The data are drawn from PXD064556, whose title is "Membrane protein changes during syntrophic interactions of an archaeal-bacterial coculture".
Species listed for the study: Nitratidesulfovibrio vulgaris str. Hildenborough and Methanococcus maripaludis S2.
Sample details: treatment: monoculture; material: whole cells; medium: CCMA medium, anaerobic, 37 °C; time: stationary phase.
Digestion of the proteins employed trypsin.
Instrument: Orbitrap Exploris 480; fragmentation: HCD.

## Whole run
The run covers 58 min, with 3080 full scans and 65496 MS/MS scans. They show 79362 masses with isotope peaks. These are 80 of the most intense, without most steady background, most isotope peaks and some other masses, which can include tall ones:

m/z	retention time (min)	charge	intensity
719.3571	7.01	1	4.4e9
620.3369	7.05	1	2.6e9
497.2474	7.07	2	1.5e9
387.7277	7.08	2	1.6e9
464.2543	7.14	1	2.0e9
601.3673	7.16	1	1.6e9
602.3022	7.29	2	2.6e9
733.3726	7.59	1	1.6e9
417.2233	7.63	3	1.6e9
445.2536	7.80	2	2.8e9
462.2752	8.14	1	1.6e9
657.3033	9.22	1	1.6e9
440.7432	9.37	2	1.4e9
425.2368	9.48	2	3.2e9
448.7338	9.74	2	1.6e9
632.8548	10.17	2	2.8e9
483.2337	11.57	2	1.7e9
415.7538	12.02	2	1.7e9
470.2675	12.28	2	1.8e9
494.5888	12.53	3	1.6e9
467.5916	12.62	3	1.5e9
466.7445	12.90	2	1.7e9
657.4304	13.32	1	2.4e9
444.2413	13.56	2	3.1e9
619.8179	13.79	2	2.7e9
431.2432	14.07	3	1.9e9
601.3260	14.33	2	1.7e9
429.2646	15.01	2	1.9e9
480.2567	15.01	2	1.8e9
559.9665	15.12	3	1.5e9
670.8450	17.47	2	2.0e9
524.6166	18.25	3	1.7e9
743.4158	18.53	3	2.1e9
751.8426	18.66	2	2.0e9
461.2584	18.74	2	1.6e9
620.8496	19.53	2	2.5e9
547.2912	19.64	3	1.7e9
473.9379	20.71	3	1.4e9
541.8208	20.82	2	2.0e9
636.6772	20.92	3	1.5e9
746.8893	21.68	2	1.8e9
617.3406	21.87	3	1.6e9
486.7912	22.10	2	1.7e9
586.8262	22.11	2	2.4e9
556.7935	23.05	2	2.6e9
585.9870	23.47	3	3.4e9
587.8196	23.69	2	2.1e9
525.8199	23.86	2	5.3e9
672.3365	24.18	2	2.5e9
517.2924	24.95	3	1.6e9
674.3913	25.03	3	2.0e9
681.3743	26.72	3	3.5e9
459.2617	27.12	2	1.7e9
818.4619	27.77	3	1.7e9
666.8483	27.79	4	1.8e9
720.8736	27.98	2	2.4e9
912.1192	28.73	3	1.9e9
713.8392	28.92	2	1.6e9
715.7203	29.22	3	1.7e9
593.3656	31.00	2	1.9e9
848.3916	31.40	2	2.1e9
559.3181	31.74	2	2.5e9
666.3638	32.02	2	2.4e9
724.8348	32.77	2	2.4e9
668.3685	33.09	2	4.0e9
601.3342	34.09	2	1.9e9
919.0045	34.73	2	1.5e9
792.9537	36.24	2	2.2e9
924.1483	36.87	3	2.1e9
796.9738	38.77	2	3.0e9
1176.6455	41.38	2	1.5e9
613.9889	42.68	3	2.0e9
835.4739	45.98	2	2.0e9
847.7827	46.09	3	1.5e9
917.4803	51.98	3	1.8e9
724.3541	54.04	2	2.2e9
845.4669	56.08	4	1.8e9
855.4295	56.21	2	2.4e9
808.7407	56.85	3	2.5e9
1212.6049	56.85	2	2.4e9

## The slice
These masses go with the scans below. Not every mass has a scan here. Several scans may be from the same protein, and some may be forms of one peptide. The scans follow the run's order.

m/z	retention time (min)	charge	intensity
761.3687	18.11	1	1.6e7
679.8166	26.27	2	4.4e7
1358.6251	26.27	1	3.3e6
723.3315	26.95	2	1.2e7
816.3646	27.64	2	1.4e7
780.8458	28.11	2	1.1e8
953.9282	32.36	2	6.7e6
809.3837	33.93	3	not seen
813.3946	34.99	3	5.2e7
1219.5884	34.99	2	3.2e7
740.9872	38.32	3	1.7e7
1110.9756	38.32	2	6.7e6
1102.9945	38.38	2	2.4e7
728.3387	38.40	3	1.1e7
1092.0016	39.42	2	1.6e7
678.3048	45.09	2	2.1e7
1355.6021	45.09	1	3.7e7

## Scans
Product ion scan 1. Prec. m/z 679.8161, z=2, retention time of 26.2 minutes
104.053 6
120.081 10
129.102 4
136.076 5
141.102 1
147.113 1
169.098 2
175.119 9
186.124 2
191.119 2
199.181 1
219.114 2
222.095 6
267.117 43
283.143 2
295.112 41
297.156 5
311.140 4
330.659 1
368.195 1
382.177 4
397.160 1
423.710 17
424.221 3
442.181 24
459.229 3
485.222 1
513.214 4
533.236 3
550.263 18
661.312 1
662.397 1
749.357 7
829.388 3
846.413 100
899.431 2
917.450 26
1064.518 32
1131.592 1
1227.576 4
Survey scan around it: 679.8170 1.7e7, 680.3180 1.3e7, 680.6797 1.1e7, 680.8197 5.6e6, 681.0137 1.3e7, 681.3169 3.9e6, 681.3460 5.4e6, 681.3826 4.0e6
Sequence: MYFAPAQPYDR (99%)
Fragment annotation:
- 846.413: y(7)
- 267.117: a(2)
- 295.112: b(2)
- 1064.518: y(9)
- 917.450: y(8)
- 442.181: b(3)
- 550.263: y(4)
- 423.710: y(7)^2
- 120.081: immonium F
- 175.119: y(1)
- 749.357: y(6)
- 104.053: immonium M
- 297.156: PAQ internal
- 136.076: immonium Y
- 382.177: YFA internal
- 311.140: YF internal
- 1227.576: y(10)
- 513.214: b(4)
- 459.229: y(8)^2
- 829.388: y(7)-17
- 533.236: y(4)-17
- 219.114: FA internal
- 191.119: FA-28 internal
- 169.098: AP internal
- 283.143: YF-28 internal
- 141.102: AP-28 internal
- 330.659: y(5)-18^2
- 368.195: APAQ internal
- 485.222: a(4)

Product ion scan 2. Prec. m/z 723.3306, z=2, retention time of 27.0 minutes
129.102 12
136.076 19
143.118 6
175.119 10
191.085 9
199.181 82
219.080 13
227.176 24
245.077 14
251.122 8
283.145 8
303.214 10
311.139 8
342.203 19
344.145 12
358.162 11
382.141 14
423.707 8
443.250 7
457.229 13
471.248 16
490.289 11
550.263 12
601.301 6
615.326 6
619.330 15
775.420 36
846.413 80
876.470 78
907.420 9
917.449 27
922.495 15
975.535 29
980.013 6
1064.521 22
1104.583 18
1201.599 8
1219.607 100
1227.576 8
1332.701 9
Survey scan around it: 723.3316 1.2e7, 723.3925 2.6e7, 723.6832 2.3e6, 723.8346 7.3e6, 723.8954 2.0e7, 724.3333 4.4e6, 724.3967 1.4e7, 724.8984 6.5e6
Relative to scan 1, the neutral mass is about 87.03 Da heavier. Shared peaks include that scan's y(1), y(4), y(7), y(7)^2, y(8), y(9) and y(10). Moved by the same mass: scan 1's b(2) to 382.141 (b(3) here).
Sequence: SMYFAPAQPYDR (99%)
Fragment annotation:
- 846.413: y(7)
- 917.449: y(8)
- 1064.521: y(9)
- 136.076: immonium Y
- 382.141: b(3)
- 219.080: b(2)
- 550.263: y(4)
- 175.119: y(1)
- 191.085: a(2)
- 1227.576: y(10)
- 423.707: y(7)^2

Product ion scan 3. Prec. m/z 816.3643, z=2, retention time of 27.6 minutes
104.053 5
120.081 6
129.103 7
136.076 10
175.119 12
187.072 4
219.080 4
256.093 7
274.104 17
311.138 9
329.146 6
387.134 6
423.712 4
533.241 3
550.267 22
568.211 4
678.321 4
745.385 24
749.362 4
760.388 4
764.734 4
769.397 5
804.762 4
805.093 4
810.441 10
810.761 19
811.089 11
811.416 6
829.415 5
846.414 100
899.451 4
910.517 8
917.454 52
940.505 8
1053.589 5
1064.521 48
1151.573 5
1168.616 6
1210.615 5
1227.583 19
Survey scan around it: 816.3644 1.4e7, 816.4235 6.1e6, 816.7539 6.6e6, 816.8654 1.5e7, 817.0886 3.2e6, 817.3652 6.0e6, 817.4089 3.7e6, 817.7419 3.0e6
Compared with scan 2, this peptide measures about 186.07 Da heavier. Shared peaks include that scan's y(1), y(4), y(7), y(7)^2, y(8), y(9) and y(10). Shifted by that mass: scan 2's b(3) to 568.211 (b(5) here).
Sequence: ADSMYFAPAQPYDR (99%)
Fragment annotation:
- 846.414: y(7)
- 917.454: y(8)
- 1064.521: y(9)
- 550.267: y(4)
- 1227.583: y(10)
- 274.104: b(3)
- 175.119: y(1)
- 136.076: immonium Y
- 311.138: YF internal
- 256.093: b(3)-18
- 387.134: b(4)-18
- 120.081: immonium F
- 104.053: immonium M
- 749.362: y(6)
- 568.211: b(5)
- 187.072: b(2)
- 423.712: y(7)^2
- 219.080: SM internal
- 678.321: y(5)
- 899.451: y(8)-18
- 533.241: y(4)-17

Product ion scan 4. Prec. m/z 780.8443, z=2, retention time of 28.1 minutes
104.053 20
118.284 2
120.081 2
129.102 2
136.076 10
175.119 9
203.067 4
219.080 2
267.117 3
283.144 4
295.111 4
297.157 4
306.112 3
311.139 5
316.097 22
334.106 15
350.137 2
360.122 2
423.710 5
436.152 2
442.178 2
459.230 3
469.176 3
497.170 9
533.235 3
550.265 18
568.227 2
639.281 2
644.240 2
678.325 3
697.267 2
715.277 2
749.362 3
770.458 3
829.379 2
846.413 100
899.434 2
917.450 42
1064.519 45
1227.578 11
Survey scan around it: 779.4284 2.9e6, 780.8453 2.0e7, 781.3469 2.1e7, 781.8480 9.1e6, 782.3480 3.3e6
Compared with scan 3, this peptide measures about 71.04 Da lighter. Recurring here: scan 3's y(4), y(5), y(6), y(7), y(7)^2, y(8), y(9) and y(10). Moved by the same mass: that scan's b(3) to 203.067 (b(2) here), b(5) to 497.170 (b(4) here).
Sequence: DSMYFAPAQPYDR (99%)
Fragment annotation:
- 846.413: y(7)
- 1064.519: y(9)
- 917.450: y(8)
- 316.097: b(3)-18
- 104.053: immonium M
- 550.265: y(4)
- 334.106: b(3)
- 1227.578: y(10)
- 136.076: immonium Y
- 175.119: y(1)
- 497.170: b(4)
- 311.139: YF internal
- 423.710: y(7)^2
- 283.144: YF-28 internal
- 203.067: b(2)
- 297.157: PAQ internal
- 295.111: MY internal
- 533.235: y(4)-17
- 749.362: y(6)
- 678.325: y(5)
- 267.117: MY-28 internal
- 469.176: a(4)
- 306.112: a(3)
- 459.230: y(8)^2
- 442.178: MYF internal
- 829.379: y(7)-17
- 120.081: immonium F
- 899.434: y(8)-18
- 219.080: SM internal
- 697.267: b(6)-18
- 644.240: b(5)
- 715.277: b(6)

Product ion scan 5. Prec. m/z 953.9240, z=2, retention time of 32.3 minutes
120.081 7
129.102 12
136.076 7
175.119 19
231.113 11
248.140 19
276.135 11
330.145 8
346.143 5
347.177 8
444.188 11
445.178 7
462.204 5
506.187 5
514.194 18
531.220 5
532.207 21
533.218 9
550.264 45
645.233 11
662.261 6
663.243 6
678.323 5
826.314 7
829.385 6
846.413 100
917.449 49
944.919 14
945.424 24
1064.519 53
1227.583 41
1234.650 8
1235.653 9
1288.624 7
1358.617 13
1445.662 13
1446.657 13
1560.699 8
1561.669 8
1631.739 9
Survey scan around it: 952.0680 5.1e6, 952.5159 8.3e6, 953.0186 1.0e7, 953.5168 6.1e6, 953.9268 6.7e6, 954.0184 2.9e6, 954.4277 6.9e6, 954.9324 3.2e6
Relative to scan 3, this peptide measures about 275.12 Da heavier. The peaks in common include that scan's y(1), y(4), y(5), y(7), y(8), y(9) and y(10).
Sequence: QFADSMYFAPAQPYDR (99%)
Fragment annotation:
- 846.413: y(7)
- 1064.519: y(9)
- 917.449: y(8)
- 550.264: y(4)
- 1227.583: y(10)
- 945.424: parent-17^2
- 532.207: b(5)-17
- 248.140: a(2)
- 175.119: y(1)
- 944.919: parent-18^2
- 1358.617: y(11)
- 1446.657: y(12) 13C
- 1445.662: y(12)
- 444.188: b(4)-18
- 276.135: b(2)
- 1631.739: y(14)
- 347.177: b(3)
- 1560.699: y(13)
- 330.145: b(3)-17
- 136.076: immonium Y
- 445.178: b(4)-17
- 120.081: immonium F
- 826.314: b(7)-17
- 663.243: b(6)-17
- 829.385: y(7)-17
- 662.261: b(6)-18
- 462.204: b(4)
- 678.323: y(5)
- 531.220: b(5)-18

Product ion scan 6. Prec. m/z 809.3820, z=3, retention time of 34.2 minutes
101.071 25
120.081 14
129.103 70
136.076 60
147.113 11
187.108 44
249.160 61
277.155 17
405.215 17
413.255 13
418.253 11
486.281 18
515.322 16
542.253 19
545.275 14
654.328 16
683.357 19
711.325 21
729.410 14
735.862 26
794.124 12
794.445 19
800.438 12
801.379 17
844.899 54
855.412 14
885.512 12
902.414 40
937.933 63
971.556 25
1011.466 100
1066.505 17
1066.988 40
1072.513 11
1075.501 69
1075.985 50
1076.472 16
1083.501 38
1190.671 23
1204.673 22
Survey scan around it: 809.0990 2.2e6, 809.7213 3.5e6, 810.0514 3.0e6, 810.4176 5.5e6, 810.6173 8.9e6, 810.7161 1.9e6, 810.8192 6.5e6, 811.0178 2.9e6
Sequence: YIQFADSMYFAPAQPYDRSR (99%)
Fragment annotation:
- 1011.466: y(17)^2
- 1075.501: y(18)^2
- 937.933: y(16)^2
- 249.160: a(2)
- 136.076: immonium Y
- 844.899: y(14)^2
- 902.414: y(15)^2
- 1066.988: y(18)-17^2
- 735.862: y(12)^2
- 101.071: immonium Q
- 801.379: y(13)^2
- 405.215: b(3)
- 277.155: b(2)
- 654.328: y(11)^2
- 545.275: y(9)^2
- 120.081: immonium F
- 418.253: y(3)
- 1072.513: y(9)-17

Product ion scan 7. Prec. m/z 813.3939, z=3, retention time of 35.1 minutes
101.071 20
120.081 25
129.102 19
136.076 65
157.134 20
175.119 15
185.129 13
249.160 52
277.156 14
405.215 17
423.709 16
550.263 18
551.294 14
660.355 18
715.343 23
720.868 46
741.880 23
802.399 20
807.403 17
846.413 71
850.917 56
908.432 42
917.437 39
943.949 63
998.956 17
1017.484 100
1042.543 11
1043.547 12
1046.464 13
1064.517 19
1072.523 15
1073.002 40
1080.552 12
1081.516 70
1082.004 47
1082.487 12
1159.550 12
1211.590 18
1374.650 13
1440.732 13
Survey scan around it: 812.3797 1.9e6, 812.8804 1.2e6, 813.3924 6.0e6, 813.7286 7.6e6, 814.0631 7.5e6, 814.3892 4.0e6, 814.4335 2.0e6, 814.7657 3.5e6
Against scan 5, this peptide measures about 531.33 Da heavier. Recurring here: scan 5's y(1), y(4), y(7) and y(9).
Sequence: VRYIQFADSMYFAPAQPYDR (90%)
Fragment annotation:
- 846.413: y(7)
- 136.076: immonium Y
- 120.081: b(2)-17^2
- 101.071: immonium Q
- 1064.517: y(9)
- 550.263: y(4)
- 1211.590: b(10)
- 405.215: YIQ internal
- 423.709: y(7)^2
- 175.119: y(1)
- 1374.650: b(11)
- 1080.552: b(9)

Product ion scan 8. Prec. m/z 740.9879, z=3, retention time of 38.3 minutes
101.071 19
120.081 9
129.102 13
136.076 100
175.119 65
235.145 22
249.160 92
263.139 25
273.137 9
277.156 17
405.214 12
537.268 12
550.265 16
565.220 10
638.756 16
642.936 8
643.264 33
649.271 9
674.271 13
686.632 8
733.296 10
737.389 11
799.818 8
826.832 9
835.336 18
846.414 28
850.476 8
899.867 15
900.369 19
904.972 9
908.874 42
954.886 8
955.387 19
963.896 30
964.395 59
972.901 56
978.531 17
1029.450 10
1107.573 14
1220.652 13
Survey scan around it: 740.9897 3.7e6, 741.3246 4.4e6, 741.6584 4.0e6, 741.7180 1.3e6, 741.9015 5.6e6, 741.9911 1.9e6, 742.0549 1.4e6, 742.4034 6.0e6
Sequence: YIQFADSMYFAPAQPYDR and a calcium ion in place of two protons (+37.947 Da), position not fixed by the fragments (40%)
Fragment annotation:
- 136.076: immonium Y
- 249.160: a(2)
- 175.119: y(1)
- 964.395: y(16)-17^2
- 972.901: y(16)^2
- 908.874: y(15)^2
- 963.896: y(16)-18^2
- 846.414: y(7)
- 900.369: y(15)-18^2 13C
- 101.071: immonium Q
- 835.336: y(14)^2
- 277.156: b(2)
- 550.265: y(4)
- 899.867: y(15)-18^2
- 405.214: b(3)
- 1029.450: y(17)^2
- 826.832: y(14)-17^2
- 120.081: immonium F
- 799.818: y(13)^2
- 686.632: y(17)^3

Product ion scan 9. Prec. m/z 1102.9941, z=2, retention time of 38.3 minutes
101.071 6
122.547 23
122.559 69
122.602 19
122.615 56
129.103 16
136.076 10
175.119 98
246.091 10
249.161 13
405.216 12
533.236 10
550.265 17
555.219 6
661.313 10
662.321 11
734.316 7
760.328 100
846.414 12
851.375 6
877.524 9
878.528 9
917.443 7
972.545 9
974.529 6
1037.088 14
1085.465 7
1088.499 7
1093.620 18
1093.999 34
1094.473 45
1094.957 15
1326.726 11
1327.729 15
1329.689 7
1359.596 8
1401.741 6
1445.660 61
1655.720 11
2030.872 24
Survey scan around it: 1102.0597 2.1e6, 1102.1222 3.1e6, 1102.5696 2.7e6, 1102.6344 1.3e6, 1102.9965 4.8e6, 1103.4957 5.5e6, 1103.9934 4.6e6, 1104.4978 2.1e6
Sequence: YIQFADSMYFAPAQPYDR plus a sodium ion in place of a proton (+21.982 Da), site not determined (40%)
Fragment annotation:
- 760.328: b(6)
- 175.119: y(1)
- 1445.660: y(12)
- 1094.473: parent-17^2
- 1093.999: parent-18^2
- 2030.872: b(17)
- 550.265: y(4)
- 249.161: a(2)
- 405.216: b(3)
- 846.414: y(7)
- 1655.720: b(14)
- 136.076: immonium Y
- 533.236: y(4)-17
- 1359.596: b(11)
- 917.443: y(8)
- 101.071: immonium Q

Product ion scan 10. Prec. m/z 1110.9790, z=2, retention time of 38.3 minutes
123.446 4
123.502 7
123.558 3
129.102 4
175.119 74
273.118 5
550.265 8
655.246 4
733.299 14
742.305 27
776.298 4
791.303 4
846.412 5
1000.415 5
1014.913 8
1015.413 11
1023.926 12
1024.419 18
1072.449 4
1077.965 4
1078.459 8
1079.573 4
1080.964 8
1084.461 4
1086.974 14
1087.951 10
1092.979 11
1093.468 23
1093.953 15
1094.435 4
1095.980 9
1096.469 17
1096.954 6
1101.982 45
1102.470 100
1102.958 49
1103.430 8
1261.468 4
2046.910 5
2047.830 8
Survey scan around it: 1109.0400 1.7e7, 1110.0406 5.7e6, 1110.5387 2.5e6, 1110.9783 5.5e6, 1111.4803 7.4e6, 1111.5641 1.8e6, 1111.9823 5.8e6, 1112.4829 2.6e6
Sequence: no reliable match

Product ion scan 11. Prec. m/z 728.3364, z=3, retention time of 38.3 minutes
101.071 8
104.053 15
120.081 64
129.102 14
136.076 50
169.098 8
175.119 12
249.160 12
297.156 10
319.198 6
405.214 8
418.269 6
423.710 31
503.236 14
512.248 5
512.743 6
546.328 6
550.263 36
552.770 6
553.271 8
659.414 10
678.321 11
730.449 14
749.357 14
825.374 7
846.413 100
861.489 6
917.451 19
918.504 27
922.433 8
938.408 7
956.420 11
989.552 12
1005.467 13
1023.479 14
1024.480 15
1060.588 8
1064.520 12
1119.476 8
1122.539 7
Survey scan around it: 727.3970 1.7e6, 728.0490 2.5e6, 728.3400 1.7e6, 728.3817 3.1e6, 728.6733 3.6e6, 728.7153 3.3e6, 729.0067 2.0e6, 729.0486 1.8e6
Relative to scan 6, the neutral mass is about 243.14 Da lighter. Shared peaks include that scan's b(3). Shifted by that mass, divided by the ion's charge: scan 6's y(3) to 175.119 (y(1) here), y(9)^2 to 423.710 (y(7)^2 here).
Sequence: YIQFADSMYFAPAQPYDR (99%)
Fragment annotation:
- 846.413: y(7)
- 120.081: immonium F
- 136.076: immonium Y
- 550.263: y(4)
- 423.710: y(7)^2
- 917.451: y(8)
- 104.053: immonium M
- 749.357: y(6)
- 1064.520: y(9)
- 175.119: y(1)
- 249.160: a(2)
- 678.321: y(5)
- 956.420: b(8)
- 297.156: PAQ internal
- 101.071: immonium Q
- 1119.476: b(9)
- 405.214: b(3)
- 169.098: AP internal
- 825.374: b(7)
- 938.408: b(8)-18
Apparently also in the isolation window: FAIRDMGMTVAAGMAIQVTAK (3+, m/z 728.05): y(3) 319.198, y(4) 418.269, y(5) 546.328, y(6) 659.414, y(7) 730.449, y(8) 861.489, y(9) 918.504, b(8) 922.433, y(10) 989.552, b(9) 1023.479, y(11) 1060.588, b(10) 1122.539

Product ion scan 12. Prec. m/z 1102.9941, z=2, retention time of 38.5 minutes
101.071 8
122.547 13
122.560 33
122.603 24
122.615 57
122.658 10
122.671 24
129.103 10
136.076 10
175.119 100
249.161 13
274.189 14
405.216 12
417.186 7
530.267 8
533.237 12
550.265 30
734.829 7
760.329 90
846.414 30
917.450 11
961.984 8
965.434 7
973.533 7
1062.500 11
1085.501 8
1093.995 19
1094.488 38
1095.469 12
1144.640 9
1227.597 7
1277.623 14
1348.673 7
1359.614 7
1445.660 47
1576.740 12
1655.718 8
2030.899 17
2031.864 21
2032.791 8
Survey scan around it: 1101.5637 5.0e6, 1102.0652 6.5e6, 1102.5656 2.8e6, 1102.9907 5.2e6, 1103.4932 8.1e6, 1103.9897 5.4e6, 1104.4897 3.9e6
Sequence: YIQFADSMYFAPAQPYDR + a sodium ion in place of a proton (+21.982 Da) (site open) (40%)
Fragment annotation:
- 175.119: y(1)
- 760.329: b(6)
- 1445.660: y(12)
- 1094.488: parent-17^2
- 846.414: y(7)
- 550.265: y(4)
- 1093.995: parent-18^2
- 249.161: a(2)
- 533.237: y(4)-17
- 405.216: b(3)
- 917.450: y(8)
- 136.076: immonium Y
- 1655.718: b(14)
- 101.071: immonium Q
- 1227.597: y(10)

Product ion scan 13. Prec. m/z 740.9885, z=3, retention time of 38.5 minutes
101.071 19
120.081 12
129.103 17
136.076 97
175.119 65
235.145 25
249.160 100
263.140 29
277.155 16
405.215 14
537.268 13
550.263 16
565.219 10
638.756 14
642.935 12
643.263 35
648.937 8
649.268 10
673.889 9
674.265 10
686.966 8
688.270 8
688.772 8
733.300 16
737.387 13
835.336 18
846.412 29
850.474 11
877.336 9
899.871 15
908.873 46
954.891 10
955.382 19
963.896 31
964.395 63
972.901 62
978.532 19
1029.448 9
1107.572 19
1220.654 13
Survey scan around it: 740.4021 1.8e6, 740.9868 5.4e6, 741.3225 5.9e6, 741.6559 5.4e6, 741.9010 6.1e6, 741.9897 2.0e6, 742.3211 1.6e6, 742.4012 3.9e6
Sequence: YIQFADSMYFAPAQPYDR, carrying a calcium ion in place of two protons (+37.947 Da) at an undetermined site (40%)
Fragment annotation:
- 249.160: a(2)
- 136.076: immonium Y
- 175.119: y(1)
- 964.395: y(16)-17^2
- 972.901: y(16)^2
- 908.873: y(15)^2
- 963.896: y(16)-18^2
- 846.412: y(7)
- 101.071: immonium Q
- 835.336: y(14)^2
- 277.155: b(2)
- 550.263: y(4)
- 899.871: y(15)-18^2
- 405.215: b(3)
- 120.081: immonium F
- 649.268: y(16)^3 13C
- 1029.448: y(17)^2
- 648.937: y(16)^3

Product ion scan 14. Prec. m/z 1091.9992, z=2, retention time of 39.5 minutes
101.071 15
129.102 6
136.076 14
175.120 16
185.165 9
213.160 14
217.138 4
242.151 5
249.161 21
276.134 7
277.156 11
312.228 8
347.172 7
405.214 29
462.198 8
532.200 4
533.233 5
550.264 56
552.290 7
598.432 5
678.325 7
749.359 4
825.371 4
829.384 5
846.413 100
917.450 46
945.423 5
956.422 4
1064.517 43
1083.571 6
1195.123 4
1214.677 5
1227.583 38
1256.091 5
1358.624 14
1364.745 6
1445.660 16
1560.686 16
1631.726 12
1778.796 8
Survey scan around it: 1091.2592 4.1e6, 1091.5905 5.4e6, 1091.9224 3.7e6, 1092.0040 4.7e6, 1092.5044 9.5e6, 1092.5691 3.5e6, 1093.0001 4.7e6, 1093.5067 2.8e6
The same neutral mass as scan 11, in a different charge state. Recurring here: that scan's b(8), y(1), y(4), y(5), y(6), y(7), y(8) and y(9).
Sequence: YIQFADSMYFAPAQPYDR (99%)
Fragment annotation:
- 846.413: y(7)
- 550.264: y(4)
- 917.450: y(8)
- 1064.517: y(9)
- 1227.583: y(10)
- 405.214: b(3)
- 249.161: a(2)
- 175.120: y(1)
- 1445.660: y(12)
- 1560.686: y(13)
- 101.071: immonium Q
- 136.076: immonium Y
- 1358.624: y(11)
- 1631.726: y(14)
- 277.156: b(2)
- 1778.796: y(15)
- 462.198: QFAD internal
- 678.325: y(5)
- 347.172: QFA internal
- 276.134: QF internal
- 829.384: y(7)-17
- 533.233: y(4)-17
- 242.151: IQ internal
- 945.423: y(16)-17^2
- 956.422: b(8)
- 749.359: y(6)

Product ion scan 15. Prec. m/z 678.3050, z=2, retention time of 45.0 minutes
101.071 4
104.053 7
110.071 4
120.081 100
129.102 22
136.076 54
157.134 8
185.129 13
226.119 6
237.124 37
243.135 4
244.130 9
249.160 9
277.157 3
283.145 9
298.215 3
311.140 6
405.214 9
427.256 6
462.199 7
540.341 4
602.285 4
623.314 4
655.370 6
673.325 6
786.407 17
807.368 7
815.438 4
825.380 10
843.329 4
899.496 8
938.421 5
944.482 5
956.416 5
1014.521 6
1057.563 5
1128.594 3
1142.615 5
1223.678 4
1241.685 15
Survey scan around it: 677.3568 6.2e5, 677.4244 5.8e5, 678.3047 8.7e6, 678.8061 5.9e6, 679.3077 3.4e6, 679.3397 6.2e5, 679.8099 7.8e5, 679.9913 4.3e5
Compared with scan 14, the neutral mass is about 827.39 Da lighter. The peaks in common include scan 14's b(2), b(3) and b(8). Shifted by that mass: scan 14's y(9) to 237.124 (y(2) here).
Sequence: YIQFADSMYFA (99%)
Fragment annotation:
- 120.081: immonium F
- 136.076: immonium Y
- 237.124: y(2)
- 825.380: b(7)
- 283.145: YF-28 internal
- 405.214: b(3)
- 249.160: a(2)
- 462.199: QFAD internal
- 104.053: immonium M
- 807.368: b(7)-18
- 311.140: YF internal
- 956.416: b(8)
- 938.421: b(8)-18
- 623.314: b(5)
- 101.071: immonium Q
- 277.157: b(2)

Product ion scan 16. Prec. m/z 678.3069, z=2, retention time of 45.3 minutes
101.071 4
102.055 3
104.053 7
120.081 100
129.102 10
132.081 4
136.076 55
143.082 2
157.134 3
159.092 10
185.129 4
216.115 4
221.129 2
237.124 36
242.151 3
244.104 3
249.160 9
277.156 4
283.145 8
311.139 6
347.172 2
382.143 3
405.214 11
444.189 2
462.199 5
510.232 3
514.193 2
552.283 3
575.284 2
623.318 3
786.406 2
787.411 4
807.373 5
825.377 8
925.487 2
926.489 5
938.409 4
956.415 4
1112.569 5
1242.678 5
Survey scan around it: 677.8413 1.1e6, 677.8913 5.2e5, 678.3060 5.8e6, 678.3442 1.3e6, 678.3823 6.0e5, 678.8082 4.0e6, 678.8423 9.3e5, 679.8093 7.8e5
Same precursor as scan 15 and at about the same time. Recurring here: scan 15's b(2), b(3), b(5), b(7), b(8) and y(2).
Sequence: YIQFADSMYFA (99%)
Fragment annotation:
- 120.081: immonium F
- 136.076: immonium Y
- 237.124: y(2)
- 405.214: b(3)
- 249.160: a(2)
- 283.145: YF-28 internal
- 825.377: b(7)
- 104.053: immonium M
- 311.139: YF internal
- 462.199: QFAD internal
- 807.373: b(7)-18
- 277.156: b(2)
- 938.409: b(8)-18
- 956.415: b(8)
- 101.071: immonium Q
- 552.283: b(4)
- 382.143: SMY internal
- 242.151: IQ internal
- 623.318: b(5)
- 347.172: QFA internal

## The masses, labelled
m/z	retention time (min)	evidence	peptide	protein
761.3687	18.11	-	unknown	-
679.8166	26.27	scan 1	MYFAPAQPYDR	mcrG
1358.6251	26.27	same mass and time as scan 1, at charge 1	MYFAPAQPYDR	mcrG
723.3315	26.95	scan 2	SMYFAPAQPYDR	mcrG
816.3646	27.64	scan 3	ADSMYFAPAQPYDR	mcrG
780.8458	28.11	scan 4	DSMYFAPAQPYDR	mcrG
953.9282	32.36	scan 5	QFADSMYFAPAQPYDR	mcrG
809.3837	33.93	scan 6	YIQFADSMYFAPAQPYDRSR	mcrG
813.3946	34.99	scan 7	VRYIQFADSMYFAPAQPYDR	mcrG
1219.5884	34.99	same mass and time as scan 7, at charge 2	VRYIQFADSMYFAPAQPYDR	mcrG
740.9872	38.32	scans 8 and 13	YIQFADSMYFAPAQPYDR with a calcium ion in place of two protons (+37.947 Da) (unlocalised) (only a guess)	mcrG, if the peptide is right
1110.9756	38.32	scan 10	unknown	-
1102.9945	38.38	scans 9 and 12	YIQFADSMYFAPAQPYDR with a sodium ion in place of a proton (+21.982 Da); the site is not settled (only a guess)	mcrG, if the peptide is right
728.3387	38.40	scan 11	YIQFADSMYFAPAQPYDR	mcrG
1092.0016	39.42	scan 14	YIQFADSMYFAPAQPYDR	mcrG
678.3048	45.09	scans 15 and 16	YIQFADSMYFA	mcrG
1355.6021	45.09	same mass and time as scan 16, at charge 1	YIQFADSMYFA	mcrG

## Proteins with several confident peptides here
- Scans 1, 2, 3, 4, 5, 6, 7, 11, 14, 15 and 16: 9 peptides of Methyl-coenzyme M reductase subunit gamma (mcrG, Q6LWZ6). These scans cover residues 85-106 of its 260 residues. Scans 8, 9, 12 and 13 may belong here too.